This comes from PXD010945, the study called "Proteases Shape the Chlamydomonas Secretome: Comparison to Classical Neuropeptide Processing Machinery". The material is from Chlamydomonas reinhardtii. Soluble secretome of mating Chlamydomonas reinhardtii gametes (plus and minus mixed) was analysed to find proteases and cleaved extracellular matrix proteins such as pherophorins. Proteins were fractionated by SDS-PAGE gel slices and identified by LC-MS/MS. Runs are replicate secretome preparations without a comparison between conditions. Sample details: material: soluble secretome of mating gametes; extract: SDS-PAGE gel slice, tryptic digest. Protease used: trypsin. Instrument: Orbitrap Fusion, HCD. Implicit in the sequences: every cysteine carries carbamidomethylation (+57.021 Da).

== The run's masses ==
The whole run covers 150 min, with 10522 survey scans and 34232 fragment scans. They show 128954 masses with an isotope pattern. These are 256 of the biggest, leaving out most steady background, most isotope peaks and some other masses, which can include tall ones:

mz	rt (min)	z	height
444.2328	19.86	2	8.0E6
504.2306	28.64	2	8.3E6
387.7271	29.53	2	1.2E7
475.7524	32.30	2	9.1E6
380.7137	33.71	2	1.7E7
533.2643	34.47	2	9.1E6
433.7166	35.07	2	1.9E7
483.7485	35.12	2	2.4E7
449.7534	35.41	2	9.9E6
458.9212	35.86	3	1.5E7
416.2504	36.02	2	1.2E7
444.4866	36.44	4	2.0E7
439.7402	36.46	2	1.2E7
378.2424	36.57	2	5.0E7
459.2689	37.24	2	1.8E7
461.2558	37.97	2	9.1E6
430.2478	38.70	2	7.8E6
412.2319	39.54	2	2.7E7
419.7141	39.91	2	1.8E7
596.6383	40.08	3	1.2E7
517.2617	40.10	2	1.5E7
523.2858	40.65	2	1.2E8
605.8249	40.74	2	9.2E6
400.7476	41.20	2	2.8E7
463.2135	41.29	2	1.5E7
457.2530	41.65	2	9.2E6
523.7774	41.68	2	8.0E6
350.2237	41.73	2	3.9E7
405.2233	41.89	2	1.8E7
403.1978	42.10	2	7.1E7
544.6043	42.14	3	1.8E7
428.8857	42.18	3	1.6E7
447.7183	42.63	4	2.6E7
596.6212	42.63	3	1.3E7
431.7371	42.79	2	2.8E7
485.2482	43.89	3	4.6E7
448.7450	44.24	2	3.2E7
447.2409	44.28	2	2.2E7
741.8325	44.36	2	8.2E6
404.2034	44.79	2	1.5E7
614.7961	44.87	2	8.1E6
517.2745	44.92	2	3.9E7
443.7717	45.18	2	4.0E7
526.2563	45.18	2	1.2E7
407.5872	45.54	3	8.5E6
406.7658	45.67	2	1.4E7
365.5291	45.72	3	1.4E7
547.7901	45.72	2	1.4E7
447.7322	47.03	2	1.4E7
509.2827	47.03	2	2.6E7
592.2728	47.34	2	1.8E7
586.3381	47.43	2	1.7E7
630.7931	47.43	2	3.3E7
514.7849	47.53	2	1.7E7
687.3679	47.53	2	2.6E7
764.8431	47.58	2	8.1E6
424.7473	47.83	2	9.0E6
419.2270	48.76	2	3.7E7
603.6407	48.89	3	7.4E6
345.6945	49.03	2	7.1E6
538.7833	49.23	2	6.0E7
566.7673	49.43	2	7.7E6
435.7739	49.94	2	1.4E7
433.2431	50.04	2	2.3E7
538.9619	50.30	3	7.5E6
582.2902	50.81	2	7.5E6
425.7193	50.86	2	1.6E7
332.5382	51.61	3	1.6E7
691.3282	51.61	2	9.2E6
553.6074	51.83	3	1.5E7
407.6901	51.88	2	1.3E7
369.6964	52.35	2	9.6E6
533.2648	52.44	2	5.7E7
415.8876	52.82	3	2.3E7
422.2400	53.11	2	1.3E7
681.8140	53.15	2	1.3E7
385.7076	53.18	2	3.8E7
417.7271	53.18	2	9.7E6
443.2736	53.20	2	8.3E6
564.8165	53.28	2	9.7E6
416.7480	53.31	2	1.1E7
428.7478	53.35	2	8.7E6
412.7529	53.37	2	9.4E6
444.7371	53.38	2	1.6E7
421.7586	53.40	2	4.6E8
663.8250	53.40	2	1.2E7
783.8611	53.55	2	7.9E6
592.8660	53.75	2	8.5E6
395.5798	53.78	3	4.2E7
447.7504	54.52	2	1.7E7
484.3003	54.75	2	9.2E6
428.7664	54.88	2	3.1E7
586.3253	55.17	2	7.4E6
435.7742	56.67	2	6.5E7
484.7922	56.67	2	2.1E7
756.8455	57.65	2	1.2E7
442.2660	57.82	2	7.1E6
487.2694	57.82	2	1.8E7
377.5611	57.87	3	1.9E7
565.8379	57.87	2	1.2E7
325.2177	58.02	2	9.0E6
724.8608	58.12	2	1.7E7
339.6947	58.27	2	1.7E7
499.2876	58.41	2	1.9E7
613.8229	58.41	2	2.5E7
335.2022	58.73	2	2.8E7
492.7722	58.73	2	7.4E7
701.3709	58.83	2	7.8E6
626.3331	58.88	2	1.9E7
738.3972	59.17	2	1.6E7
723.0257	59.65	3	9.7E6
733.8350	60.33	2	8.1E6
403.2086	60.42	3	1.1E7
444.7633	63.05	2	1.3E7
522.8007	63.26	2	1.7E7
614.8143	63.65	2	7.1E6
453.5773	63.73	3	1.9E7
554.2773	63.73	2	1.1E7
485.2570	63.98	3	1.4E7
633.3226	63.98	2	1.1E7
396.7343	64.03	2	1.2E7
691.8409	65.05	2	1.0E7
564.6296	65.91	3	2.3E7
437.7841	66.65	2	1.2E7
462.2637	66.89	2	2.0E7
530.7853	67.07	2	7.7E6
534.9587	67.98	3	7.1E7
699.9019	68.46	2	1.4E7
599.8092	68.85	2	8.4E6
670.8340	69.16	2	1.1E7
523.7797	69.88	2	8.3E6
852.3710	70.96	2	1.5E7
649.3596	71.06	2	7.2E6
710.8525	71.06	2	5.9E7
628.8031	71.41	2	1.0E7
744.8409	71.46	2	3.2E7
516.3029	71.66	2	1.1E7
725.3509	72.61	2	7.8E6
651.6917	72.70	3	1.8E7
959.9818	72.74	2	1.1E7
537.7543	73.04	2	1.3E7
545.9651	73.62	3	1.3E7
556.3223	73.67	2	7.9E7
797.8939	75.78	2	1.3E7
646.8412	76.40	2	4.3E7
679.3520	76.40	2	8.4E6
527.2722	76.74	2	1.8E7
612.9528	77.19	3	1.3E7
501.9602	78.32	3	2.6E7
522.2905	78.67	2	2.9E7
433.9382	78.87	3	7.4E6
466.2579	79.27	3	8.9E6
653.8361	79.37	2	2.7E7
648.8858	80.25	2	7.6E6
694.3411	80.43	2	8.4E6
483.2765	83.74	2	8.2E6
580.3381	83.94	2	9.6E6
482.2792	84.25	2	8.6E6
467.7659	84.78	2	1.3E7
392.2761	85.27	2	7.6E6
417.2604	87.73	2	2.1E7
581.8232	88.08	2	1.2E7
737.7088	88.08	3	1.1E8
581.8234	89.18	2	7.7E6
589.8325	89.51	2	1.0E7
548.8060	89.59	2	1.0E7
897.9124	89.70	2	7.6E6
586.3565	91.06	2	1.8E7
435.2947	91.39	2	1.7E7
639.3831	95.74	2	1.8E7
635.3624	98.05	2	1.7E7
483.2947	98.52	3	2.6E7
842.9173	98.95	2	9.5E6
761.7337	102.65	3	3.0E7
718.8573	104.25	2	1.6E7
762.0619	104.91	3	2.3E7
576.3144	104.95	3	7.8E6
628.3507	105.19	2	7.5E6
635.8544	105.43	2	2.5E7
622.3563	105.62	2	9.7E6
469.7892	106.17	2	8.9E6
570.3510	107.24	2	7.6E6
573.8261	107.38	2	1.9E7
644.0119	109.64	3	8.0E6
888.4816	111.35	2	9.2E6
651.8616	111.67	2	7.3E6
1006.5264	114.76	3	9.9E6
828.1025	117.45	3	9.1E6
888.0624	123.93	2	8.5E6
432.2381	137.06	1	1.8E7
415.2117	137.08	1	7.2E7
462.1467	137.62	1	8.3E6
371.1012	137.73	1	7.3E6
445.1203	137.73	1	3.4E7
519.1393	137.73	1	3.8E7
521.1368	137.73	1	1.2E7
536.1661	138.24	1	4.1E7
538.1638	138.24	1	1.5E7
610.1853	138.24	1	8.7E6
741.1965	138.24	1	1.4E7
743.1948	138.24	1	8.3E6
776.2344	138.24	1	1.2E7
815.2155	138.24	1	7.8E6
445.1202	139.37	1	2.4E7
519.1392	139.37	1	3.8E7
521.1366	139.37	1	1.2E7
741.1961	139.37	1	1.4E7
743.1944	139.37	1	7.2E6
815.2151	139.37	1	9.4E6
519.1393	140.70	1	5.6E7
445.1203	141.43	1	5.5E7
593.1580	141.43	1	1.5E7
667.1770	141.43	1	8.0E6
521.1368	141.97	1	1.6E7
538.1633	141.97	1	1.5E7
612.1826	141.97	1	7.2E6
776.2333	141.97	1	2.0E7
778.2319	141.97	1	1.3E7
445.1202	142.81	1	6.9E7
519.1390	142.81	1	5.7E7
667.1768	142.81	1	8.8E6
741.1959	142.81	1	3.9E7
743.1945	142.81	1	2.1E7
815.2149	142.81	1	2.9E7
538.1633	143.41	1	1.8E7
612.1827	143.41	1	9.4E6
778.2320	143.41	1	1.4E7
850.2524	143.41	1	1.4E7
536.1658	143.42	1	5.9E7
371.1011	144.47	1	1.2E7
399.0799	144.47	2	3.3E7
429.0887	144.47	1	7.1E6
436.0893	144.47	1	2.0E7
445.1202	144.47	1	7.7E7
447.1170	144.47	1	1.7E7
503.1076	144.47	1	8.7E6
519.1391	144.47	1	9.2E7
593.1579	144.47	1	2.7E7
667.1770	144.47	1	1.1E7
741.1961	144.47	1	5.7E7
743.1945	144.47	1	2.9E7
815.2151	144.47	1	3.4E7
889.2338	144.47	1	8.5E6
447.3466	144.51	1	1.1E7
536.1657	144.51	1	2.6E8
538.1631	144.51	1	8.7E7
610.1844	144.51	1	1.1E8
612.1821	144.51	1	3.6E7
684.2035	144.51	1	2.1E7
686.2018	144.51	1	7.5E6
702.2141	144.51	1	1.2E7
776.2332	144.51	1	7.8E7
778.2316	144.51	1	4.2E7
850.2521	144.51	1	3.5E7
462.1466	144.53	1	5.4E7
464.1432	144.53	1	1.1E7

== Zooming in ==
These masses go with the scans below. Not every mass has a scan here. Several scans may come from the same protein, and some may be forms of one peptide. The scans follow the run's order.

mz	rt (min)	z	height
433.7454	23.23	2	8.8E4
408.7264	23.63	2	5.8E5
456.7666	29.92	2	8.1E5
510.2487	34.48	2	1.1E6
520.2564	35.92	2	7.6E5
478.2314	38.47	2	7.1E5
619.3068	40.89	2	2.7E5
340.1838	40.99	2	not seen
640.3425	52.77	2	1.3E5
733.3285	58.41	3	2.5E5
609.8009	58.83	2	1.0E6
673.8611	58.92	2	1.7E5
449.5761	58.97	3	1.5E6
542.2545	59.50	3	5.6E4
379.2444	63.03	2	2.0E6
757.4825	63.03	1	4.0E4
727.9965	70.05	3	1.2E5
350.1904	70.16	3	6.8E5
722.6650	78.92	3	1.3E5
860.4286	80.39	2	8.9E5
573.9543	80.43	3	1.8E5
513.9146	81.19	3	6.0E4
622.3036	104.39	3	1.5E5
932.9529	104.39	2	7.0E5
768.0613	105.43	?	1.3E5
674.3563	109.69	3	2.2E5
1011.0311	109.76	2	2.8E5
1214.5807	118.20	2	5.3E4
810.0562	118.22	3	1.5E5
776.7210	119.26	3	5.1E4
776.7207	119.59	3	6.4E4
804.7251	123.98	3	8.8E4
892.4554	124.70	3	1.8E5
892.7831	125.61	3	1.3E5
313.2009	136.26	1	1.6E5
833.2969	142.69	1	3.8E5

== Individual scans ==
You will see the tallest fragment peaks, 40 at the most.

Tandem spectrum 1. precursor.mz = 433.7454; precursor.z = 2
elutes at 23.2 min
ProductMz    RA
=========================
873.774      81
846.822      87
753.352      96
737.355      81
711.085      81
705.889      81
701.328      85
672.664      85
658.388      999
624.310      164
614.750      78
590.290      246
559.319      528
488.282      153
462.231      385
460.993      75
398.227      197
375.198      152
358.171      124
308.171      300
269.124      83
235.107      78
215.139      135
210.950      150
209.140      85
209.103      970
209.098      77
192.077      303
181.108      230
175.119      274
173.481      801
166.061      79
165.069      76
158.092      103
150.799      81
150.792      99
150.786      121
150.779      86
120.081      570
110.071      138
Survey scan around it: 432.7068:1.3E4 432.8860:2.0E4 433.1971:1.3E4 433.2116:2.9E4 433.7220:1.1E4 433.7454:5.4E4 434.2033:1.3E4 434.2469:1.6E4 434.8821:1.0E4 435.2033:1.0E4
Peptide call: AHVALAER
Probability: 0.99
From: Eukaryotic translation initiation factor 3 subunit F (CHLRE_16g654500v5, A0A2K3CT30)
Fragment ions: 175.12 is y1 +R; 375.20 is y3 +AE; 488.28 is y4 +L; 559.32 is y5 +A; 658.39 is y6 +V; 398.23 is y7++ +H; 209.10 is b2 +AH; 308.17 is b3 +V; 158.09 is y1-NH3; 358.17 is y3-NH3; 181.11 is a2; 110.07 is H immonium

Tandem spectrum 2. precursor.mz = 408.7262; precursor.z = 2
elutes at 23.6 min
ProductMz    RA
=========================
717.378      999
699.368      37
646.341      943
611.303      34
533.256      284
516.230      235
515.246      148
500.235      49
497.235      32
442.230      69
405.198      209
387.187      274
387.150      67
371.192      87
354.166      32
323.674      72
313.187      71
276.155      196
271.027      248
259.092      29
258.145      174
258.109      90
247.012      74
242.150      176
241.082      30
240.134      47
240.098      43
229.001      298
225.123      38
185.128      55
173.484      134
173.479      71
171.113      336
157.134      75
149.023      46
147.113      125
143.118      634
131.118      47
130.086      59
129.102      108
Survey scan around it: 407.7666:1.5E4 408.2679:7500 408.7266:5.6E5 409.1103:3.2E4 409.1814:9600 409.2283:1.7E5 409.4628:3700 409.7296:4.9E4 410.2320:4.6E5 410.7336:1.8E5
Peptide call: VALQEEK
Probability: 0.99
From: thermospermine synthase (SPS1m, D5LAY0)
Fragment ions: 147.11 is y1 +K; 276.16 is y2 +E; 405.20 is y3 +E; 533.26 is y4 +Q; 646.34 is y5 +L; 323.67 is y5++; 717.38 is y6 +A; 171.11 is b2 +VA; 129.10 is y1-H2O; 130.09 is y1-NH3; 258.15 is y2-H2O; 387.19 is y3-H2O; 515.25 is y4-H2O; 516.23 is y4-NH3; 699.37 is y6-H2O; 143.12 is a2; 157.13 is AL-CO internal; 185.13 is AL internal; 240.10 is QE-H2O internal; 241.08 is EE-H2O internal; 242.15 is LQ internal; 258.11 is QE internal; 259.09 is EE internal; 313.19 is ALQ internal; 371.19 is LQE internal; 387.15 is QEE internal; 442.23 is ALQE internal; 500.24 is LQEE internal

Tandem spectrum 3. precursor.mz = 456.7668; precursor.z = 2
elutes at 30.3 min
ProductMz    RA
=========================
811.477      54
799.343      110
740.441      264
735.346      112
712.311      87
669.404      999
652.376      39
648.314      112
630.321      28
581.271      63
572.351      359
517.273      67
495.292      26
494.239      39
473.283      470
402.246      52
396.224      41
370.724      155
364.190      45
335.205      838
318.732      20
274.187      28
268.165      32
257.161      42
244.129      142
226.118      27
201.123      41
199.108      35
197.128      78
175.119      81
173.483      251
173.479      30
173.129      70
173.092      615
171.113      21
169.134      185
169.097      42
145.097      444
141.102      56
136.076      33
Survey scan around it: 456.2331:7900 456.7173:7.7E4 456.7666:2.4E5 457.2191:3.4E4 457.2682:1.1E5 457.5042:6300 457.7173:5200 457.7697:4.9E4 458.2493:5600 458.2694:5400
Peptide call: TAAPVAQVR
Probability: 0.99
From: sulfate adenylyltransferase (CHLRE_03g203850v5, A0A2K3DZ59)
Fragment ions: 175.12 is y1 +R; 274.19 is y2 +V; 402.25 is y3 +Q; 473.28 is y4 +A; 572.35 is y5 +V; 669.40 is y6 +P; 335.21 is y6++; 740.44 is y7 +A; 370.72 is y7++; 811.48 is y8 +A; 173.09 is b2 +TA; 244.13 is b3 +A; 257.16 is y2-NH3; 652.38 is y6-NH3; 226.12 is b3-H2O; 145.10 is a2; 141.10 is AP-CO internal; 169.10 is AP internal; 169.13 is PV-CO internal; 171.11 is VA internal; 197.13 is PV internal; 268.17 is APV internal; 396.22 is PVAQ internal; 495.29 is PVAQV internal

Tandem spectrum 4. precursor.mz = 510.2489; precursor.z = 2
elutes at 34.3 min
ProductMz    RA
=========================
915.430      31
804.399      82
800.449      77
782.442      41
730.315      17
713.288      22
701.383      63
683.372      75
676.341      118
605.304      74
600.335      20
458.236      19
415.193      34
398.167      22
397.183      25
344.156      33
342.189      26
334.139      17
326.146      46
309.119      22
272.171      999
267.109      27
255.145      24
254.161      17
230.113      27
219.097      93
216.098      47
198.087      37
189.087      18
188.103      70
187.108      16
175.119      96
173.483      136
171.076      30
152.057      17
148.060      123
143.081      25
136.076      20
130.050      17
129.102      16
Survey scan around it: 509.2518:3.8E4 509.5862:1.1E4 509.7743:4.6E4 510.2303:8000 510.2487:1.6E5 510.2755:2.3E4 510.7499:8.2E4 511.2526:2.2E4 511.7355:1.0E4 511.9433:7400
Peptide call: NTQAFADPR
Probability: 0.99
From: thermospermine synthase (SPS1m, D5LAY0)
Fragment ions: 175.12 is y1 +R; 272.17 is y2 +P; 458.24 is y4 +AD; 605.30 is y5 +F; 676.34 is y6 +A; 804.40 is y7 +Q; 216.10 is b2 +NT; 344.16 is b3 +Q; 415.19 is b4 +A; 254.16 is y2-H2O; 255.15 is y2-NH3; 198.09 is b2-H2O; 326.15 is b3-H2O; 397.18 is b4-H2O; 398.17 is b4-NH3; 730.32 is b7-H2O; 188.10 is a2; 230.11 is TQ internal; 334.14 is FAD internal

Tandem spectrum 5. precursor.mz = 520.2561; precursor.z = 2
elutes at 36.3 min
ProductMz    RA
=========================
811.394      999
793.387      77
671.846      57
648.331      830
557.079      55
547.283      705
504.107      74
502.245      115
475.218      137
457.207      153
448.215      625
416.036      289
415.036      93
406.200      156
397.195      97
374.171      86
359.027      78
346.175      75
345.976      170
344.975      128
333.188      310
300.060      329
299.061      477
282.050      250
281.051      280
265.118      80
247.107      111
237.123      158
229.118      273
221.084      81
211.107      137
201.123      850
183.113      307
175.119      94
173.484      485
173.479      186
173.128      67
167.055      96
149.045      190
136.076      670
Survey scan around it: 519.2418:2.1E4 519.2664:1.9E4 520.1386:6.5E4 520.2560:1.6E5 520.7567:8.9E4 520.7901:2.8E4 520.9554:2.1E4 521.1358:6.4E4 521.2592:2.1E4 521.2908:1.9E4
Peptide call: EVYTVDSAR
Probability: 0.99
From: thermospermine synthase (SPS1m, D5LAY0)
Fragment ions: 175.12 is y1 +R; 333.19 is y3 +SA; 448.22 is y4 +D; 547.28 is y5 +V; 648.33 is y6 +T; 811.39 is y7 +Y; 406.20 is y7++; 229.12 is b2 +EV; 793.39 is y7-H2O; 397.20 is y7-H2O++; 211.11 is b2-H2O; 374.17 is b3-H2O; 475.22 is b4-H2O; 201.12 is a2; 237.12 is YT-CO internal; 247.11 is YT-H2O internal; 265.12 is YT internal; 136.08 is Y immonium

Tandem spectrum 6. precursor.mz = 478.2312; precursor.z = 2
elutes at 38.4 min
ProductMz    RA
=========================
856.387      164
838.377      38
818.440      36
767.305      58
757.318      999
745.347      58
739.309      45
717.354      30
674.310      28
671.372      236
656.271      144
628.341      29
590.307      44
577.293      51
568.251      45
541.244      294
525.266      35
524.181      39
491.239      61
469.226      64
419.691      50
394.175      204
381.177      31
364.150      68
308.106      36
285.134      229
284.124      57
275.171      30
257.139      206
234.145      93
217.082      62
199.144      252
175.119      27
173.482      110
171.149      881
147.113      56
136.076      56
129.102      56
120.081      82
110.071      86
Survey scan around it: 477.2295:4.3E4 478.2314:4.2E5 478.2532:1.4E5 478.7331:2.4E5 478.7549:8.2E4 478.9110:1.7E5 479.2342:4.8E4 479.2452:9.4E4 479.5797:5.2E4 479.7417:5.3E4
Peptide call: VVTDFCSK
Probability: 0.99
From: thermospermine synthase (SPS1m, D5LAY0)
Fragment ions: 147.11 is y1 +K; 234.15 is y2 +S; 394.18 is y3 +C; 541.24 is y4 +F; 656.27 is y5 +D; 757.32 is y6 +T; 856.39 is y7 +V; 199.14 is b2 +VV; 129.10 is y1-H2O; 739.31 is y6-H2O; 838.38 is y7-H2O; 419.69 is y7-H2O++; 171.15 is a2; 469.23 is p-H2O++; 217.08 is TD internal; 308.11 is FC internal; 364.15 is TDF internal; 524.18 is TDFC internal; 120.08 is F immonium

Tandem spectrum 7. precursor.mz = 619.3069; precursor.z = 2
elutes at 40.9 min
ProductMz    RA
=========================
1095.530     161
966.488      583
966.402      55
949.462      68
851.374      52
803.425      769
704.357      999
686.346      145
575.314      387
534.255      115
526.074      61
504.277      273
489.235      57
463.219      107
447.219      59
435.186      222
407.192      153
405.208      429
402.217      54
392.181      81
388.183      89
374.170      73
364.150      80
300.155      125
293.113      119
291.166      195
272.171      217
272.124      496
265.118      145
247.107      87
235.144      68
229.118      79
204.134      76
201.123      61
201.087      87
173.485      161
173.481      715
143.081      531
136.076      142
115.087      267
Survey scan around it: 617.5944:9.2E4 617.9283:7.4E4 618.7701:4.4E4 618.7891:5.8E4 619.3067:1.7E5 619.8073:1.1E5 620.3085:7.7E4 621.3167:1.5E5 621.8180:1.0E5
Peptide call: AAEYVEAVNSGK
Probability: 0.99
From: Eukaryotic translation initiation factor 3 subunit F (CHLRE_16g654500v5, A0A2K3CT30)
Fragment ions: 204.13 is y2 +GK; 291.17 is y3 +S; 405.21 is y4 +N; 504.28 is y5 +V; 575.31 is y6 +A; 704.36 is y7 +E; 803.43 is y8 +V; 402.22 is y8++; 966.49 is y9 +Y; 1095.53 is y10 +E; 143.08 is b2 +AA; 272.12 is b3 +E; 435.19 is b4 +Y; 534.26 is b5 +V; 388.18 is y4-NH3; 686.35 is y7-H2O; 949.46 is y9-NH3; 115.09 is a2; 407.19 is a4; 201.09 is AE internal; 201.12 is VE-CO internal; 229.12 is VE internal; 265.12 is EY-CO internal; 293.11 is EY internal; 300.16 is VEA internal; 364.15 is AEY internal; 374.17 is EYV-H2O internal; 392.18 is EYV internal; 463.22 is AEYV internal; 136.08 is Y immonium

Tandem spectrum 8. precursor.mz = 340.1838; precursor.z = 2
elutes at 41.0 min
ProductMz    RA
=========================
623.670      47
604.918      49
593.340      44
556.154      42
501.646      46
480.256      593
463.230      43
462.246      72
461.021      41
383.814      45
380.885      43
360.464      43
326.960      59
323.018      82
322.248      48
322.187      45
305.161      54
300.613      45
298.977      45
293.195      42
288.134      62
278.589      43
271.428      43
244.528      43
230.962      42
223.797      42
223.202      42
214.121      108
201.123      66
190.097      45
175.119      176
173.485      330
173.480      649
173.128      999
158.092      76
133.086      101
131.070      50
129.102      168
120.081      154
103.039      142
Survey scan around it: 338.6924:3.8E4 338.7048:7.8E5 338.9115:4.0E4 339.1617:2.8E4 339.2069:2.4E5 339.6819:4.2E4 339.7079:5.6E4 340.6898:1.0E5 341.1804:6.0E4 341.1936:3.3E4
Peptide call: no reliable match

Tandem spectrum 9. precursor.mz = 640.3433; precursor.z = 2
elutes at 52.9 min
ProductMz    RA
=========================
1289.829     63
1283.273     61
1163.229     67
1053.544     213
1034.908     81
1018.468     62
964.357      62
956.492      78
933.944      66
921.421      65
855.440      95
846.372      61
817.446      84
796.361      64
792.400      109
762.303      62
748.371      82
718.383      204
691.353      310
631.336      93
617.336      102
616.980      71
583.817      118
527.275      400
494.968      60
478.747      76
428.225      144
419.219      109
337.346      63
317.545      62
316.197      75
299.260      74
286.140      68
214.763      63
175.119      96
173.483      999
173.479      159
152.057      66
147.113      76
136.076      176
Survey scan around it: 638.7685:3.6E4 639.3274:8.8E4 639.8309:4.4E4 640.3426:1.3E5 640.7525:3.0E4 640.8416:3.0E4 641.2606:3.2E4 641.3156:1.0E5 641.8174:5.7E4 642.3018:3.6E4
Peptide call: (+42.01)-ALPTHTSLQNR
Probability: 0.99
From: MYND-type domain-containing protein (CHLRE_17g738950v5, A0A2K3CRL4)
Fragment ions: 175.12 is y1 +R; 617.34 is y5; 718.38 is y6 +T; 855.44 is y7 +H; 428.23 is y7++; 956.49 is y8 +T; 478.75 is y8++; 1053.54 is y9 +P; 527.28 is y9++; 583.82 is y10++ +L; 419.22 is y7-H2O++; 631.34 is p-H2O++

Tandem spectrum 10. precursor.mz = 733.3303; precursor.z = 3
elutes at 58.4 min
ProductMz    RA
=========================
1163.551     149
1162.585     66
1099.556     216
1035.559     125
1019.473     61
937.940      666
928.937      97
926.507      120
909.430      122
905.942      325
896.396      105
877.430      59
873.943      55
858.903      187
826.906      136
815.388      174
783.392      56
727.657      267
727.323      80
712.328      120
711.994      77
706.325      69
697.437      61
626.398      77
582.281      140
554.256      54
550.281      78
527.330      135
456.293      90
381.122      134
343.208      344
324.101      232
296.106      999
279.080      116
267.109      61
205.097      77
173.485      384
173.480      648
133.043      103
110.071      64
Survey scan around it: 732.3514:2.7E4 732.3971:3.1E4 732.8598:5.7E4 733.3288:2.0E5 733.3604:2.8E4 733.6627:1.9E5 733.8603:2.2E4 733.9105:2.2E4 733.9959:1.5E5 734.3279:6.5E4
Peptide call: CYGTSSLEHPAVQM(+15.99)VAM(+15.99)ER
Probability: 0.90
From: sulfate adenylyltransferase (CHLRE_03g203850v5, A0A2K3DZ59)
Fragment ions: 896.40 is y7; 1163.55 is y10 +PAV; 582.28 is y10++; 815.39 is y14++; 858.90 is y15++ +S; 909.43 is y16++ +T; 937.94 is y17++ +G; 1019.47 is y18++ +Y; 324.10 is b2 +CY; 381.12 is b3 +G; 1099.56 is y10-CH4SO; 550.28 is y10-CH4SO++; 706.33 is y12-H2O++; 783.39 is y14-CH4SO++; 826.91 is y15-CH4SO++; 877.43 is y16-CH4SO++; 905.94 is y17-CH4SO++; 928.94 is y17-H2O++; 133.04 is a1; 296.11 is a2; 711.99 is p-CH4SO+++; 727.32 is p-H2O+++; 727.66 is p-NH3+++; 267.11 is EH internal; 110.07 is H immonium; 712.33 is p-CH4SO+++ 13C

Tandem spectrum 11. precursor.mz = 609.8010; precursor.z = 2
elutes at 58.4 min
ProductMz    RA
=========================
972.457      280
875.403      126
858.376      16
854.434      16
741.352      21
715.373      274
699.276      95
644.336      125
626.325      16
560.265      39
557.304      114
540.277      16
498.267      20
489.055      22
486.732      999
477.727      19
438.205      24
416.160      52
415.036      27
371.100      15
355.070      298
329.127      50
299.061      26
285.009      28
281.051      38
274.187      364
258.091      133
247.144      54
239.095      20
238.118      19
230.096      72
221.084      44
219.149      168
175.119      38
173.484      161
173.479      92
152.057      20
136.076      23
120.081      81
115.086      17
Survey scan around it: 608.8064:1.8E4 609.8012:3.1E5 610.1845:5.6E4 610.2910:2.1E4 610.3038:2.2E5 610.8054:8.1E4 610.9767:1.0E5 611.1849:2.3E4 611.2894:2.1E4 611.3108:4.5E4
Peptide call: VFPCASPADVR
Probability: 0.99
From: sulfate adenylyltransferase (CHLRE_03g203850v5, A0A2K3DZ59)
Fragment ions: 175.12 is y1 +R; 274.19 is y2 +V; 557.30 is y5 +PAD; 644.34 is y6 +S; 715.37 is y7 +A; 875.40 is y8 +C; 438.21 is y8++; 972.46 is y9 +P; 486.73 is y9++; 560.27 is y10++ +F; 247.14 is b2 +VF; 540.28 is y5-NH3; 626.33 is y6-H2O; 858.38 is y8-NH3; 477.73 is y9-H2O++; 219.15 is a2; 230.10 is PC-CO internal; 258.09 is PC internal; 329.13 is PCA internal; 416.16 is PCAS internal; 120.08 is F immonium

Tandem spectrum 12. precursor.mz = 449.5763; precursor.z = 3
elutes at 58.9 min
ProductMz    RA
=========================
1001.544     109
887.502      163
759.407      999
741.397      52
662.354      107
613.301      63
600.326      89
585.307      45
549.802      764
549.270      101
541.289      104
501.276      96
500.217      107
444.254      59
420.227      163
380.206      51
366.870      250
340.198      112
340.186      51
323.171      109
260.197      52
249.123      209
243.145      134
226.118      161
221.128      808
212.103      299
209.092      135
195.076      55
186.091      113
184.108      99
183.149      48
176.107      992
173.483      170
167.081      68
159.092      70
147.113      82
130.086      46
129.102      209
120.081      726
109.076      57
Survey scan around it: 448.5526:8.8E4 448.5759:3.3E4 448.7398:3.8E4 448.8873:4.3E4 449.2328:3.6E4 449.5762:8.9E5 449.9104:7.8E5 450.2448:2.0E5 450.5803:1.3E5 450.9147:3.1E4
Peptide call: FTPNKPLECLK
Probability: 0.99
From: sulfate adenylyltransferase (CHLRE_03g203850v5, A0A2K3DZ59)
Fragment ions: 147.11 is y1 +K; 260.20 is y2 +L; 420.23 is y3 +C; 549.27 is y4 +E; 662.35 is y5 +L; 759.41 is y6 +P; 380.21 is y6++; 887.50 is y7 +K; 444.25 is y7++; 1001.54 is y8 +N; 501.28 is y8++; 549.80 is y9++ +P; 366.87 is y9+++; 600.33 is y10++ +T; 249.12 is b2 +FT; 129.10 is y1-H2O; 130.09 is y1-NH3; 323.17 is y5-NH3++; 741.40 is y6-H2O; 541.29 is y9-NH3++; 221.13 is a2; 184.11 is PN-CO internal; 212.10 is PN internal; 243.15 is NK internal; 340.19 is PLE internal; 340.20 is PNK internal; 500.22 is PLEC internal; 613.30 is PLECL internal; 120.08 is F immonium

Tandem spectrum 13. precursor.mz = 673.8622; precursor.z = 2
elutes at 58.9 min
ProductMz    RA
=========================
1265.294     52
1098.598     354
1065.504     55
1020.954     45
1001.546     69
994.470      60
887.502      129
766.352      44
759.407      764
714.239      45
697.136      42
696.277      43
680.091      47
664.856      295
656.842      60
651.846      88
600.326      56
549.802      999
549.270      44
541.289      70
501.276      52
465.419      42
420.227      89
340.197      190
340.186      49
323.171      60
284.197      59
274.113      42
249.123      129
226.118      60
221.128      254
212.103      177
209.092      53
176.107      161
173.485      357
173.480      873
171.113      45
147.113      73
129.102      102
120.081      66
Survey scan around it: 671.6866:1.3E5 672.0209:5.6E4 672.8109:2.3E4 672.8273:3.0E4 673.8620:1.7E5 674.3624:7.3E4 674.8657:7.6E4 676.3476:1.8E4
The same neutral mass as scan 12, at another charge and at about the same time. The peaks in common include that scan's y3, y4, y6, y7, y8, y8++, y9++ and y10++.
Peptide call: FTPNKPLECLK
Probability: 0.99
From: sulfate adenylyltransferase (CHLRE_03g203850v5, A0A2K3DZ59)
Fragment ions: 147.11 is y1 +K; 420.23 is y3 +CL; 549.27 is y4 +E; 759.41 is y6 +PL; 887.50 is y7 +K; 1001.55 is y8 +N; 501.28 is y8++; 1098.60 is y9 +P; 549.80 is y9++; 600.33 is y10++ +T; 249.12 is b2 +FT; 129.10 is y1-H2O; 323.17 is y5-NH3++; 541.29 is y9-NH3++; 221.13 is a2; 664.86 is p-H2O++; 212.10 is PN internal; 340.19 is PLE internal; 340.20 is PNK internal; 120.08 is F immonium

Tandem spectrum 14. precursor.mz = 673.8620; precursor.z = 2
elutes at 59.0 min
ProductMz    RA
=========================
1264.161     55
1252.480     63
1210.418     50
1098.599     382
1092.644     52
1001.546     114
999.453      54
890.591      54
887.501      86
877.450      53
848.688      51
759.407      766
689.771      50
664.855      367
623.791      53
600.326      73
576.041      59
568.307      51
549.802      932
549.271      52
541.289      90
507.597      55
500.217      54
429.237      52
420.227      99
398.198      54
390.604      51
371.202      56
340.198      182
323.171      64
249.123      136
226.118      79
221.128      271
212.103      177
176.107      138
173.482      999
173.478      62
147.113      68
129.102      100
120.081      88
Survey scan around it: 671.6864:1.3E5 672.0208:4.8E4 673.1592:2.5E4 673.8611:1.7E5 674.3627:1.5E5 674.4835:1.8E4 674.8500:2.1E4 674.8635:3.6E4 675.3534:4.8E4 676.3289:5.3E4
The same precursor as scan 13 and at about the same time. Recurring here: that scan's y3, y4, y6, y7, y8, y9, y9++ and y10++.
Peptide call: FTPNKPLECLK
Probability: 0.99
From: sulfate adenylyltransferase (CHLRE_03g203850v5, A0A2K3DZ59)
Fragment ions: 147.11 is y1 +K; 420.23 is y3 +CL; 549.27 is y4 +E; 759.41 is y6 +PL; 887.50 is y7 +K; 1001.55 is y8 +N; 1098.60 is y9 +P; 549.80 is y9++; 600.33 is y10++ +T; 249.12 is b2 +FT; 129.10 is y1-H2O; 323.17 is y5-NH3++; 371.20 is y6-H2O++; 541.29 is y9-NH3++; 221.13 is a2; 664.86 is p-H2O++; 212.10 is PN internal; 340.20 is PNK internal; 500.22 is PLEC internal; 120.08 is F immonium

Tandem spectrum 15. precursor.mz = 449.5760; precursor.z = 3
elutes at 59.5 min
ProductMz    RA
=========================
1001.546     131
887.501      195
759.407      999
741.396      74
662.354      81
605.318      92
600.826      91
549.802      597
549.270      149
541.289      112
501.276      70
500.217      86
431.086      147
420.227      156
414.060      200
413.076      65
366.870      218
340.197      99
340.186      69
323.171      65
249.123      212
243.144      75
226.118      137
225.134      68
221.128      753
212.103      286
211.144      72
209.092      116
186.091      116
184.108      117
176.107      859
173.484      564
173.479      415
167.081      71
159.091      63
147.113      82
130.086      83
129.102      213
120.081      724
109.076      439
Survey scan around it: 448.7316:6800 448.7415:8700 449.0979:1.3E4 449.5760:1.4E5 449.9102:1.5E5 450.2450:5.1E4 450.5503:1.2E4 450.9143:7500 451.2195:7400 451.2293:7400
Same precursor as scan 12. Recurring here: that scan's y4, y5, y6, y7, y8, y8++, y9++ and y9+++.
Peptide call: FTPNKPLECLK
Probability: 0.99
From: sulfate adenylyltransferase (CHLRE_03g203850v5, A0A2K3DZ59)
Fragment ions: 147.11 is y1 +K; 420.23 is y3 +CL; 549.27 is y4 +E; 662.35 is y5 +L; 759.41 is y6 +P; 887.50 is y7 +K; 1001.55 is y8 +N; 501.28 is y8++; 549.80 is y9++ +P; 366.87 is y9+++; 249.12 is b2 +FT; 129.10 is y1-H2O; 130.09 is y1-NH3; 741.40 is y6-H2O; 541.29 is y9-NH3++; 221.13 is a2; 184.11 is PN-CO internal; 211.14 is PL internal; 212.10 is PN internal; 243.14 is NK internal; 340.19 is PLE internal; 340.20 is PNK internal; 500.22 is PLEC internal; 120.08 is F immonium

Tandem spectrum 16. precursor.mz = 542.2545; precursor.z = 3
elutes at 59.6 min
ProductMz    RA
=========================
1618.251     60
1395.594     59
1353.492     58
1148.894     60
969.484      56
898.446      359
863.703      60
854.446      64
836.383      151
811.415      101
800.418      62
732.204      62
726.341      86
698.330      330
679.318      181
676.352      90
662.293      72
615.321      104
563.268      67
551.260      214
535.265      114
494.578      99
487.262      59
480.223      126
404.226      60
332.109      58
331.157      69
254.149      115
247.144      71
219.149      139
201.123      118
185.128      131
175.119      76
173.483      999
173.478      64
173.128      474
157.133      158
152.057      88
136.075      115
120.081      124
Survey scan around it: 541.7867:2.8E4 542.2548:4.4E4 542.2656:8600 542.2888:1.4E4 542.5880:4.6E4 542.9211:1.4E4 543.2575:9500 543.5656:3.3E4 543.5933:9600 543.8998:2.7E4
Peptide call: SLTDDAETLQASM(+15.99)AR
Probability: 0.90
From: Eukaryotic translation initiation factor 3 subunit F (CHLRE_16g654500v5, A0A2K3CT30)
Fragment ions: 175.12 is y1 +R; 480.22 is y4 +SM(+15.99)A; 551.26 is y5 +A; 679.32 is y6 +Q; 662.29 is y12++; 201.12 is b2 +SL; 487.26 is y5-CH4SO; 615.32 is y6-CH4SO; 331.16 is y6-H2O++; 173.13 is a2; 332.11 is TDD internal

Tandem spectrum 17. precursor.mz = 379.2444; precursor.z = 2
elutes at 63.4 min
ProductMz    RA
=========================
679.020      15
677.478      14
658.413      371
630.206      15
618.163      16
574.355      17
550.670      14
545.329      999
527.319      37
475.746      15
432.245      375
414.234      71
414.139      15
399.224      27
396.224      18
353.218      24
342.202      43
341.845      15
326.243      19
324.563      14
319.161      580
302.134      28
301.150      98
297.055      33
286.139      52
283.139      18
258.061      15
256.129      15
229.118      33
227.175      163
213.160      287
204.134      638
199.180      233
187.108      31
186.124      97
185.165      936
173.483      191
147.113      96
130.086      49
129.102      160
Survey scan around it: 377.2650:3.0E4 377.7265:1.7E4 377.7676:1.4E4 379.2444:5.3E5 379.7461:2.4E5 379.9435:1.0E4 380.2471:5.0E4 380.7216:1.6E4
Peptide call: VLLLDGK
Probability: 0.99
From: thermospermine synthase (SPS1m, D5LAY0)
Fragment ions: 147.11 is y1 +K; 204.13 is y2 +G; 319.16 is y3 +D; 432.25 is y4 +L; 545.33 is y5 +L; 658.41 is y6 +L; 213.16 is b2 +VL; 326.24 is b3 +L; 129.10 is y1-H2O; 130.09 is y1-NH3; 186.12 is y2-H2O; 187.11 is y2-NH3; 301.15 is y3-H2O; 302.13 is y3-NH3; 414.23 is y4-H2O; 527.32 is y5-H2O; 185.17 is a2; 199.18 is LL-CO internal; 227.18 is LL internal; 229.12 is LD internal; 286.14 is LDG internal; 342.20 is LLD internal; 399.22 is LLDG internal

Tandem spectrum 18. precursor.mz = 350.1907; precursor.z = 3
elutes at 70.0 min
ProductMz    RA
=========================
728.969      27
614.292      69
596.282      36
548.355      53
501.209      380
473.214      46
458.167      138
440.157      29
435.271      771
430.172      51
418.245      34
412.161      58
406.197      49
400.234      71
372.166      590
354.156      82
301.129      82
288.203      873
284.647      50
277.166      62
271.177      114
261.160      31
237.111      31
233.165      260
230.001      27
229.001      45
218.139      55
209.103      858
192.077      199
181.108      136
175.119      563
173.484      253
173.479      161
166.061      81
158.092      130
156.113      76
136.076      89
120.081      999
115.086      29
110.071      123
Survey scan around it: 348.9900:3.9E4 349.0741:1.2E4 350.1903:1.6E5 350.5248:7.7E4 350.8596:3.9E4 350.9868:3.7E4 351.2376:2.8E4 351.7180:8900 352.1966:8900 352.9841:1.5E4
Peptide call: AHYELFIR
Probability: 0.99
From: sulfate adenylyltransferase (CHLRE_03g203850v5, A0A2K3DZ59)
Fragment ions: 175.12 is y1 +R; 288.20 is y2 +I; 435.27 is y3 +F; 218.14 is y3++; 548.36 is y4 +L; 209.10 is b2 +AH; 372.17 is b3 +Y; 501.21 is b4 +E; 614.29 is b5 +L; 158.09 is y1-NH3; 271.18 is y2-NH3; 418.25 is y3-NH3; 354.16 is b3-H2O; 596.28 is b5-H2O; 181.11 is a2; 473.21 is a4; 233.17 is LF-CO internal; 261.16 is LF internal; 301.13 is HY internal; 406.20 is YEL internal; 412.16 is HYE-H2O internal; 430.17 is HYE internal; 110.07 is H immonium; 120.08 is F immonium; 136.08 is Y immonium

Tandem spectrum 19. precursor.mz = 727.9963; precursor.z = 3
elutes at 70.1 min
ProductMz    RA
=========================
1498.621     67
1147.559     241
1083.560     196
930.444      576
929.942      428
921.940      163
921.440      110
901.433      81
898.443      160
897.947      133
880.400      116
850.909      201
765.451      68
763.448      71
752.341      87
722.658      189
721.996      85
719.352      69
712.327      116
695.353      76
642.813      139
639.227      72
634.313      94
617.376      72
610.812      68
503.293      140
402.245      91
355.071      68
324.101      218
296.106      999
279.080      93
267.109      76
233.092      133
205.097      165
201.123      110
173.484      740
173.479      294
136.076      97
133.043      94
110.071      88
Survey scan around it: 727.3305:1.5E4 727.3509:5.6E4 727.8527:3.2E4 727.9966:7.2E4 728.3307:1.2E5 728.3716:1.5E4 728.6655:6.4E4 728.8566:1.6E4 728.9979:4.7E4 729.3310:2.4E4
Peptide call: CYGTSSLEHPAVQM(+15.99)VAMER
Probability: 0.45
Other possibilities: CYGTSSLEHPAVQMVAM(+15.99)ER (prob. 0.45)
From: sulfate adenylyltransferase (CHLRE_03g203850v5, A0A2K3DZ59)
Fragment ions for the leading candidate: 752.34 is y6; 880.40 is y7 +Q; 1147.56 is y10 +PAV; 642.81 is y11++ +H; 850.91 is y15++; 901.43 is y16++ +T; 929.94 is y17++ +G; 324.10 is b2 +CY; 1083.56 is y10-CH4SO; 610.81 is y11-CH4SO++; 897.95 is y17-CH4SO++; 133.04 is a1; 296.11 is a2; 722.00 is p-H2O+++; 201.12 is SL internal; 267.11 is EH internal; 110.07 is H immonium; 136.08 is Y immonium; 898.44 is y17-CH4SO++ 13C; 930.44 is y17++ 13C

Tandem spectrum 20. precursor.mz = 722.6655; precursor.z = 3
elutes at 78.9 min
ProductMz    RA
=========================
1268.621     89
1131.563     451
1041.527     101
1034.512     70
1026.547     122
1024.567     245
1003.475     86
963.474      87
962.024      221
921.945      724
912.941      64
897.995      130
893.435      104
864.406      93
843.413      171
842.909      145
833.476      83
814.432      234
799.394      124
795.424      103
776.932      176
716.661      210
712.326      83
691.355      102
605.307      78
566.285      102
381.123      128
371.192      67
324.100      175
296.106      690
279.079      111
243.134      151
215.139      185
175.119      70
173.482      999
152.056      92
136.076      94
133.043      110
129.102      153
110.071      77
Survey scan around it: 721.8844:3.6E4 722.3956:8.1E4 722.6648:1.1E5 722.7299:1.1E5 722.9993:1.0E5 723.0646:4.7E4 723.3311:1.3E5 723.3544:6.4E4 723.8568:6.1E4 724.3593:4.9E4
Against scan 10, the neutral mass is about 31.99 Da lighter. The peaks in common include that scan's b2 and b3. Moved by the same mass, divided by the ion's charge: that scan's y7 to 864.41, y10 to 1131.56, y10++ to 566.29, y14++ to 799.39, y15++ to 842.91.
Peptide call: CYGTSSLEHPAVQMVAMER
Probability: 0.99
From: sulfate adenylyltransferase (CHLRE_03g203850v5, A0A2K3DZ59)
Fragment ions: 175.12 is y1 +R; 605.31 is y5; 864.41 is y7 +QM; 963.47 is y8 +V; 1034.51 is y9 +A; 1131.56 is y10 +P; 566.29 is y10++; 1268.62 is y11 +H; 799.39 is y14++ +SLE; 842.91 is y15++ +S; 893.44 is y16++ +T; 921.95 is y17++ +G; 1003.48 is y18++ +Y; 324.10 is b2 +CY; 381.12 is b3 +G; 912.94 is y17-H2O++; 133.04 is a1; 296.11 is a2; 716.66 is p-H2O+++; 215.14 is LE-CO internal; 243.13 is LE internal; 110.07 is H immonium; 136.08 is Y immonium; 843.41 is y15++ 13C

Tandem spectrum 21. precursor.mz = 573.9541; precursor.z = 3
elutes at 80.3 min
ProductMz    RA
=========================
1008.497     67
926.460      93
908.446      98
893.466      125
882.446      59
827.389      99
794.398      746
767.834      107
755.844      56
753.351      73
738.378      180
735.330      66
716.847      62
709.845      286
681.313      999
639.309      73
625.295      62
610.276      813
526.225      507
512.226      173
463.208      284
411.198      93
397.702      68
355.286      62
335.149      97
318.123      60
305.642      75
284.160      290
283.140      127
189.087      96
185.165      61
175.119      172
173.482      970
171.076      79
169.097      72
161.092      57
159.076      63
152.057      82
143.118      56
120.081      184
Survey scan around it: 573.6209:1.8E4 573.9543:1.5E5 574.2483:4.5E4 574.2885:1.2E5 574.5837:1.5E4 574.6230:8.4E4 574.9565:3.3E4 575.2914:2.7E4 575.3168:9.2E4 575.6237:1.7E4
Peptide call: STLPANQDVLAFQCR
Probability: 0.99
From: sulfate adenylyltransferase (CHLRE_03g203850v5, A0A2K3DZ59)
Fragment ions: 175.12 is y1 +R; 335.15 is y2 +C; 463.21 is y3 +Q; 610.28 is y4 +F; 305.64 is y4++; 681.31 is y5 +A; 794.40 is y6 +L; 397.70 is y6++; 893.47 is y7 +V; 1008.50 is y8 +D; 709.85 is y12++; 189.09 is b2 +ST; 827.39 is b8; 926.46 is b9 +V; 318.12 is y2-NH3; 171.08 is b2-H2O; 284.16 is b3-H2O; 908.45 is b9-H2O; 161.09 is a2; 169.10 is PA internal; 283.14 is PAN internal; 411.20 is PANQ internal; 526.23 is PANQD internal; 625.30 is PANQDV internal; 120.08 is F immonium

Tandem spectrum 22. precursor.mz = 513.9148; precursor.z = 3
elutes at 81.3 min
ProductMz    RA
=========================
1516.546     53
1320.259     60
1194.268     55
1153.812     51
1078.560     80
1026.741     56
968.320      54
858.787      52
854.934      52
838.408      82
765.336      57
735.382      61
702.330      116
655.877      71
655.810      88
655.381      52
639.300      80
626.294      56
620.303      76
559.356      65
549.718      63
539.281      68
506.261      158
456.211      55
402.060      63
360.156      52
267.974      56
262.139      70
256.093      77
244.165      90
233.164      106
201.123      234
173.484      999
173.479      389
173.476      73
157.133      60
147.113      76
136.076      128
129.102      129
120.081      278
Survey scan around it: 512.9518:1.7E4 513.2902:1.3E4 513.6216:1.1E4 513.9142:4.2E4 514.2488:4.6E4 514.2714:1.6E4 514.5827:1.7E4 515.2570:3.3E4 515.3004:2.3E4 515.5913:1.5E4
Peptide call: KLDDTEFANPFDK
Probability: 0.90
From: RRM domain-containing protein (CHLRE_06g278239v5, A8J8W6)
Fragment ions: 147.11 is y1 +K; 262.14 is y2 +D; 506.26 is y4 +PF; 620.30 is y5 +N; 838.41 is y7 +FA; 702.33 is b6; 129.10 is y1-H2O; 120.08 is F immonium

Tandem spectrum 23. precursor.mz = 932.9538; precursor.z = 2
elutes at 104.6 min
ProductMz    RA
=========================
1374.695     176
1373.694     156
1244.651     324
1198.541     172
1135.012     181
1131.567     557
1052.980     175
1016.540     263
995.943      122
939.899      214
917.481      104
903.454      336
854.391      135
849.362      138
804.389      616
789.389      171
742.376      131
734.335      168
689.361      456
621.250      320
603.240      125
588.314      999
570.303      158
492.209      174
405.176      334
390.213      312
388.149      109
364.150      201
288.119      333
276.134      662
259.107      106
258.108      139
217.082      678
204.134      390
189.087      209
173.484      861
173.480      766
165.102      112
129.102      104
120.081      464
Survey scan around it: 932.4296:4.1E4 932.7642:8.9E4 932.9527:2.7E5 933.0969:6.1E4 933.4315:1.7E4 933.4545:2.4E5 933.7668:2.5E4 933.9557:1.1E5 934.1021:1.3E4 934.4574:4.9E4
Peptide call: SEFQEIDLVDTPTWGK
Probability: 0.99
From: thermospermine synthase (SPS1m, D5LAY0)
Fragment ions: 204.13 is y2 +GK; 390.21 is y3 +W; 588.31 is y5 +PT; 689.36 is y6 +T; 804.39 is y7 +D; 903.45 is y8 +V; 1016.54 is y9 +L; 1131.57 is y10 +D; 1244.65 is y11 +I; 1373.69 is y12 +E; 217.08 is b2 +SE; 364.15 is b3 +F; 492.21 is b4 +Q; 621.25 is b5 +E; 734.34 is b6 +I; 849.36 is b7 +D; 129.10 is y1-H2O; 570.30 is y5-H2O; 742.38 is y13-H2O++; 603.24 is b5-H2O; 189.09 is a2; 258.11 is QE internal; 276.13 is FQ internal; 405.18 is EFQ internal; 120.08 is F immonium; 1374.70 is y12 13C

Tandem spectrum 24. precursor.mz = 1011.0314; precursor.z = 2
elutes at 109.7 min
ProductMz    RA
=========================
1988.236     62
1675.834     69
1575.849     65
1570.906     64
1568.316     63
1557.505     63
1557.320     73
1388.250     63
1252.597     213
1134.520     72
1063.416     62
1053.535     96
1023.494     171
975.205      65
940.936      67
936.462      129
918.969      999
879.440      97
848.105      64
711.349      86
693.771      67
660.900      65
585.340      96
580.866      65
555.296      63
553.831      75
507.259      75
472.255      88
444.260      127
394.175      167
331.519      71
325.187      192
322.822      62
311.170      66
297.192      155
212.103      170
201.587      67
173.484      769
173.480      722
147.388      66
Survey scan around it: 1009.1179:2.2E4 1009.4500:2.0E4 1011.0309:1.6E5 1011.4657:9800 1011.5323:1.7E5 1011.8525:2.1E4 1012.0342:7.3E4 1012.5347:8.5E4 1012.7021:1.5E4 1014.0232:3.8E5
Peptide call: LAPGGIFITQSGPAGFLSCK
Probability: 0.90
From: thermospermine synthase (SPS1m, D5LAY0)
Fragment ions: 394.18 is y3 +SCK; 507.26 is y4 +L; 711.35 is y6 +GF; 879.44 is y8 +PA; 936.46 is y9 +G; 1023.49 is y10 +S; 1252.60 is y12 +TQ; 918.97 is y18++; 1134.52 is y11-NH3; 212.10 is PGG internal; 325.19 is PGGI internal; 472.26 is PGGIF internal; 585.34 is PGGIFI internal

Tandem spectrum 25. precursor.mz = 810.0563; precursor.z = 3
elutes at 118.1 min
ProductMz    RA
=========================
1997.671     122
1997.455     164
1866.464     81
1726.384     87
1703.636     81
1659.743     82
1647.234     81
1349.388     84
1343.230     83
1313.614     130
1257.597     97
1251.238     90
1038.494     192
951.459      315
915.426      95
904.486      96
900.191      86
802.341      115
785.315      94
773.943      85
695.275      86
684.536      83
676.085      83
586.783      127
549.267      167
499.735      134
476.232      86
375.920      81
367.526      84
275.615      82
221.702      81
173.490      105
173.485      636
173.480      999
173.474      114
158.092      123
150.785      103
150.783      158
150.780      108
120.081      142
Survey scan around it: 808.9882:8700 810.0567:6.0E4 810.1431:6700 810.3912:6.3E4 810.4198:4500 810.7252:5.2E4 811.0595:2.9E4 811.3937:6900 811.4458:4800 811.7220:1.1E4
Peptide call: NACDVELLTVGAFSPLEGFM(+15.99)NK
Probability: 0.60
From: sulfate adenylyltransferase (CHLRE_03g203850v5, A0A2K3DZ59), if the peptide is right
Fragment ions: 951.46 is y8; 476.23 is y8++; 1038.49 is y9 +S; 1313.61 is y12 +GAF; 802.34 is b7; 915.43 is b8 +L; 785.32 is b7-NH3; 158.09 is a2; 120.08 is F immonium

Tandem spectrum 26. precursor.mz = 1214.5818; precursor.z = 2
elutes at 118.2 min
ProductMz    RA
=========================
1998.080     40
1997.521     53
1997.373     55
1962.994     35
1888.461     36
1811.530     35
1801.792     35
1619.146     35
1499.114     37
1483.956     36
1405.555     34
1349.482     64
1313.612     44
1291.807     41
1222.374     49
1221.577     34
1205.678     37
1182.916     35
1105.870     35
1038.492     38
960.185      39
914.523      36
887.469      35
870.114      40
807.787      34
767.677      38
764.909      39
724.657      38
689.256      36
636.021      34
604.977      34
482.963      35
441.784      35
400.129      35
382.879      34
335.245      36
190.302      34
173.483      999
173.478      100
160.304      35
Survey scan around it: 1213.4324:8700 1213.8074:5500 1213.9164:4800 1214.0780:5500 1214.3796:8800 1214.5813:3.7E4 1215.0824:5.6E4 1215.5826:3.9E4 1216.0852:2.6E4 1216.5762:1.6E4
Peptide call: NACDVELLTVGAFSPLEGFM(+15.99)NK
Probability: 0.60
From: sulfate adenylyltransferase (CHLRE_03g203850v5, A0A2K3DZ59), if the peptide is right
Fragment ions: 1038.49 is y9; 1313.61 is y12 +GAF; 689.26 is b6

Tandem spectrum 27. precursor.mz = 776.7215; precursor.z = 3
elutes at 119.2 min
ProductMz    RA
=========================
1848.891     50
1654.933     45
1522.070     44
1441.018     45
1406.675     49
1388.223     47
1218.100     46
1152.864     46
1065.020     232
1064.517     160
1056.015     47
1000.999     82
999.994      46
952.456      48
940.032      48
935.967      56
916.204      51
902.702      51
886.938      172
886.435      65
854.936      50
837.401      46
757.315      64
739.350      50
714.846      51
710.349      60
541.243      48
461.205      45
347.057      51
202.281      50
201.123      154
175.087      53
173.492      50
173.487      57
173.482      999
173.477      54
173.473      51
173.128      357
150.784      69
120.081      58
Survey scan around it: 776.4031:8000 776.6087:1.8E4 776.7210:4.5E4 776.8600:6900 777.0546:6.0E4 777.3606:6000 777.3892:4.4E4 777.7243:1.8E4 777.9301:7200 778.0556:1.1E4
Peptide call: TVEQVVM(+15.99)VDIDKVVTDFCSK
Probability: 0.90
From: thermospermine synthase (SPS1m, D5LAY0)
Fragment ions: 541.24 is y4; 757.32 is y6 +TD; 886.44 is y15++; 935.97 is y16++ +V; 999.99 is y17++ +Q; 1064.52 is y18++ +E; 201.12 is b2 +TV; 173.13 is a2; 461.21 is VM(+15.99)VD internal; 120.08 is F immonium; 1065.02 is y18++ 13C

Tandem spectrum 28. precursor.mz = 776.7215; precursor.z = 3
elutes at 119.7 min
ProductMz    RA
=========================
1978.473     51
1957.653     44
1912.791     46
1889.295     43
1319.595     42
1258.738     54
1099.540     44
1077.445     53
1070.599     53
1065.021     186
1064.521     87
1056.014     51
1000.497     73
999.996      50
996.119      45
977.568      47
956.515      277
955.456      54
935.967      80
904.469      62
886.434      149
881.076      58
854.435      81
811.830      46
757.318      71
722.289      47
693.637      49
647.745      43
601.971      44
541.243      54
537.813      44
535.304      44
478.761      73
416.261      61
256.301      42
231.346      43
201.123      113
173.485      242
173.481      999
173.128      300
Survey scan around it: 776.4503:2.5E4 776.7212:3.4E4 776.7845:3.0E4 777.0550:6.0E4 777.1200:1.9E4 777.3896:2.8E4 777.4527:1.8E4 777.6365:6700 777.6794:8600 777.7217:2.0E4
The same precursor as scan 27. Recurring here: scan 27's b2, y4, y6, y15++, y16++, y17++ and y18++.
Peptide call: TVEQVVM(+15.99)VDIDKVVTDFCSK
Probability: 0.90
From: thermospermine synthase (SPS1m, D5LAY0)
Fragment ions: 541.24 is y4; 757.32 is y6 +TD; 955.46 is y8 +VV; 886.43 is y15++; 935.97 is y16++ +V; 1000.00 is y17++ +Q; 1064.52 is y18++ +E; 201.12 is b2 +TV; 854.44 is y15-CH4SO++; 1056.01 is y18-NH3++; 173.13 is a2; 1000.50 is y17++ 13C; 1065.02 is y18++ 13C

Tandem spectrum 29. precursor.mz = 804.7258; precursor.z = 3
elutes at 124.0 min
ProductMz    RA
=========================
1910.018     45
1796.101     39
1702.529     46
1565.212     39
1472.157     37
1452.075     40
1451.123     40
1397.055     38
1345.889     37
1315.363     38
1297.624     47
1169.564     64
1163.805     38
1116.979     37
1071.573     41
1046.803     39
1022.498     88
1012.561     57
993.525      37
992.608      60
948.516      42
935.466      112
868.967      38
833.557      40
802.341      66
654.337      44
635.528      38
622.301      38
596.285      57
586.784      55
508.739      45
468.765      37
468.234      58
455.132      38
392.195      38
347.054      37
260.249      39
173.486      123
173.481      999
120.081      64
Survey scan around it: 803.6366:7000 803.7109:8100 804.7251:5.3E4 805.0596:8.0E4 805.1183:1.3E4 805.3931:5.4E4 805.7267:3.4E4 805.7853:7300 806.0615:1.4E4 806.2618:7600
Peptide call: NACDVELLTVGAFSPLEGFMNK
Probability: 0.90
From: sulfate adenylyltransferase (CHLRE_03g203850v5, A0A2K3DZ59)
Fragment ions: 392.20 is y3 +MNK; 596.29 is y5 +GF; 935.47 is y8 +PLE; 468.23 is y8++; 1022.50 is y9 +S; 1169.56 is y10 +F; 1297.62 is y12 +GA; 802.34 is b7; 120.08 is F immonium

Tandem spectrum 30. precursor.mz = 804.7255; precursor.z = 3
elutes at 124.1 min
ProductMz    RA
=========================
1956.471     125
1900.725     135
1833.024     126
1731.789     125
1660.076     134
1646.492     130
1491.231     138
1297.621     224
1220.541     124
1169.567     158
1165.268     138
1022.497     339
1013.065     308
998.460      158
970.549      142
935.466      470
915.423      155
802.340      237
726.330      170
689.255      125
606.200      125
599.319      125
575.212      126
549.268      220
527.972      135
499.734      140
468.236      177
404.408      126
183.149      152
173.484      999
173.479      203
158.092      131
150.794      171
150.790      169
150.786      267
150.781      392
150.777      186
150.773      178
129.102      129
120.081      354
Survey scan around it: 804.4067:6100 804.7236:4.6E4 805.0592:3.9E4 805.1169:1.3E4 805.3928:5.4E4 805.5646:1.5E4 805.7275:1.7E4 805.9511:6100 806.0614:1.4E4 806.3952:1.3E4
Same precursor as scan 29 and at about the same time. Shared peaks include that scan's b7, y8, y8++, y9, y10 and y12.
Peptide call: NACDVELLTVGAFSPLEGFMNK
Probability: 0.90
From: sulfate adenylyltransferase (CHLRE_03g203850v5, A0A2K3DZ59)
Fragment ions: 935.47 is y8; 468.24 is y8++; 1022.50 is y9 +S; 1169.57 is y10 +F; 1297.62 is y12 +GA; 689.26 is b6; 802.34 is b7 +L; 915.42 is b8 +L; 129.10 is y1-H2O; 998.46 is b9-H2O; 158.09 is a2; 120.08 is F immonium

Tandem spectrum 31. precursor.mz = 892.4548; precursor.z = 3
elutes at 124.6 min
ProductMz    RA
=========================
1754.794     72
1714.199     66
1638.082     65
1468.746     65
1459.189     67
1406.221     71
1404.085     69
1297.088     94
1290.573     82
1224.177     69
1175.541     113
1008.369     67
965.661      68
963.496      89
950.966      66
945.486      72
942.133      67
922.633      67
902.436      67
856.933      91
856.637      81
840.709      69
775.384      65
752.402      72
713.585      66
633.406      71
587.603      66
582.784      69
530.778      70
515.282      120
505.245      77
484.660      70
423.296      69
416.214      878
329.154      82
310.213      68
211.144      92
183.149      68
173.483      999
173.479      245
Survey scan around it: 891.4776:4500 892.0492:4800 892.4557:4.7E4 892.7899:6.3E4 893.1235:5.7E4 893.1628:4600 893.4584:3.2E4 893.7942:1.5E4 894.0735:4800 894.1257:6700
Peptide call: M(+15.99)TNGLLFGLPIVLDTDSEDIVPGDK
Probability: 0.60
From: sulfate adenylyltransferase (CHLRE_03g203850v5, A0A2K3DZ59), if the peptide is right
Fragment ions: 416.21 is y4; 515.28 is y5 +V; 1175.54 is y11; 1290.57 is y12 +D; 856.93 is y16++; 963.50 is b9; 775.38 is b7-H2O; 945.49 is b9-H2O; 310.21 is PIV internal; 423.30 is LPIV internal

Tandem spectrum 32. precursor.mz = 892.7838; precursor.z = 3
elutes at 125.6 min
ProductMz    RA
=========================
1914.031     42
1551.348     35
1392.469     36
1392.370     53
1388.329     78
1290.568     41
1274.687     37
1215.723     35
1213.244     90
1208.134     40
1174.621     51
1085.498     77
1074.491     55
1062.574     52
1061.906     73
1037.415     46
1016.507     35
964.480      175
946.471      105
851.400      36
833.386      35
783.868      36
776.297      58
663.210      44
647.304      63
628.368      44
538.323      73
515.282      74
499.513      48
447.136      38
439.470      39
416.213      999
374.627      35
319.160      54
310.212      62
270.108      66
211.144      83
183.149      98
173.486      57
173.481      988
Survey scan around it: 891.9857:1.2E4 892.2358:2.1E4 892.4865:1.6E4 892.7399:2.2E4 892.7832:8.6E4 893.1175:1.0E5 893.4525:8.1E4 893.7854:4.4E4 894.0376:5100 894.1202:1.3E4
Peptide call: M(+15.99)TN(+0.98)GLLFGLPIVLDTDSEDIVPGDK
Probability: 0.80
From: sulfate adenylyltransferase (CHLRE_03g203850v5, A0A2K3DZ59), if the peptide is right
Fragment ions: 319.16 is y3 +GDK; 416.21 is y4 +P; 515.28 is y5 +V; 628.37 is y6 +I; 1074.49 is y10; 1290.57 is y12 +DT; 647.30 is b6; 851.40 is b8 +FG; 964.48 is b9 +L; 1174.62 is b11 +PI; 833.39 is b8-H2O; 946.47 is b9-H2O; 183.15 is LP-CO internal; 211.14 is LP internal; 270.11 is PGD internal; 310.21 is PIV internal; 447.14 is DSED internal; 538.32 is PIVLD internal

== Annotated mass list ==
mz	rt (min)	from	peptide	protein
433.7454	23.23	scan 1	AHVALAER	Eukaryotic translation initiation factor 3 subunit F (A0A2K3CT30)
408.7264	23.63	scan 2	VALQEEK	SPS1m
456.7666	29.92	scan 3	TAAPVAQVR	sulfate adenylyltransferase (A0A2K3DZ59)
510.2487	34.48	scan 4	NTQAFADPR	SPS1m
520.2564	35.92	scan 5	EVYTVDSAR	SPS1m
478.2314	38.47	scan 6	VVTDFCSK	SPS1m
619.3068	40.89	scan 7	AAEYVEAVNSGK	Eukaryotic translation initiation factor 3 subunit F (A0A2K3CT30)
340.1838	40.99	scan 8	unknown	-
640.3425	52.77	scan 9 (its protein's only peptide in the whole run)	(+42.01)-ALPTHTSLQNR	MYND-type domain-containing protein (A0A2K3CRL4) (rests on one peptide)
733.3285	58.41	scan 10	CYGTSSLEHPAVQM(+15.99)VAM(+15.99)ER	sulfate adenylyltransferase (A0A2K3DZ59)
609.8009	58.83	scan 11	VFPCASPADVR	sulfate adenylyltransferase (A0A2K3DZ59)
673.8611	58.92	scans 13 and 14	FTPNKPLECLK	sulfate adenylyltransferase (A0A2K3DZ59)
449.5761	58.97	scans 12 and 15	FTPNKPLECLK	sulfate adenylyltransferase (A0A2K3DZ59)
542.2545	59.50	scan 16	SLTDDAETLQASM(+15.99)AR	Eukaryotic translation initiation factor 3 subunit F (A0A2K3CT30)
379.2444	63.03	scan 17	VLLLDGK	SPS1m
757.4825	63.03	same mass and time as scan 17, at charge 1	VLLLDGK	SPS1m
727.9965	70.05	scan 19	CYGTSSLEHPAVQM(+15.99)VAMER (site uncertain)	sulfate adenylyltransferase (A0A2K3DZ59)
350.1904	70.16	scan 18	AHYELFIR	sulfate adenylyltransferase (A0A2K3DZ59)
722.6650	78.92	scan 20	CYGTSSLEHPAVQMVAMER	sulfate adenylyltransferase (A0A2K3DZ59)
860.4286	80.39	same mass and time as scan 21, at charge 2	STLPANQDVLAFQCR	sulfate adenylyltransferase (A0A2K3DZ59)
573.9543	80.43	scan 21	STLPANQDVLAFQCR	sulfate adenylyltransferase (A0A2K3DZ59)
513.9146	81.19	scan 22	KLDDTEFANPFDK	RRM domain-containing protein (A8J8W6)
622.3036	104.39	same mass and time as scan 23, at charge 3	SEFQEIDLVDTPTWGK	SPS1m
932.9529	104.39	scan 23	SEFQEIDLVDTPTWGK	SPS1m
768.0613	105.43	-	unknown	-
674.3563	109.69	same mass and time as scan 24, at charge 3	LAPGGIFITQSGPAGFLSCK	SPS1m
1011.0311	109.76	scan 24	LAPGGIFITQSGPAGFLSCK	SPS1m
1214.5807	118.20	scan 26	NACDVELLTVGAFSPLEGFM(+15.99)NK (uncertain)	sulfate adenylyltransferase (A0A2K3DZ59), if the peptide is right
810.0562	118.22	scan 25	NACDVELLTVGAFSPLEGFM(+15.99)NK (uncertain)	sulfate adenylyltransferase (A0A2K3DZ59), if the peptide is right
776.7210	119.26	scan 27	TVEQVVM(+15.99)VDIDKVVTDFCSK	SPS1m
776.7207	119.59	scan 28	TVEQVVM(+15.99)VDIDKVVTDFCSK	SPS1m
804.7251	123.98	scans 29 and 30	NACDVELLTVGAFSPLEGFMNK	sulfate adenylyltransferase (A0A2K3DZ59)
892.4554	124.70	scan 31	M(+15.99)TNGLLFGLPIVLDTDSEDIVPGDK (uncertain)	sulfate adenylyltransferase (A0A2K3DZ59), if the peptide is right
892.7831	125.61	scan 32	M(+15.99)TN(+0.98)GLLFGLPIVLDTDSEDIVPGDK (uncertain)	sulfate adenylyltransferase (A0A2K3DZ59), if the peptide is right
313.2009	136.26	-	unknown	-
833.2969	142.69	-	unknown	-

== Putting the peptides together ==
- Scans 1, 7 and 16: 3 peptides of Eukaryotic translation initiation factor 3 subunit F (CHLRE_16g654500v5, A0A2K3CT30). These scans cover residues 193-207, 215-226 and 275-282 of its 291 residues.
- Scans 2, 4, 5, 6, 17, 23, 24, 27 and 28: 8 peptides of thermospermine synthase (SPS1m, D5LAY0). These scans cover residues 33-55, 103-122, 127-135, 188-207 and 290-305 of its 314 residues.
- Scans 3, 10, 11, 12, 13, 14, 15, 18, 19, 20, 21, 29 and 30: 7 peptides of sulfate adenylyltransferase (CHLRE_03g203850v5, A0A2K3DZ59). These scans cover residues 64-72, 114-135, 190-219, 237-262 and 268-275 of its 462 residues. Scans 25, 26, 31 and 32 may belong here too.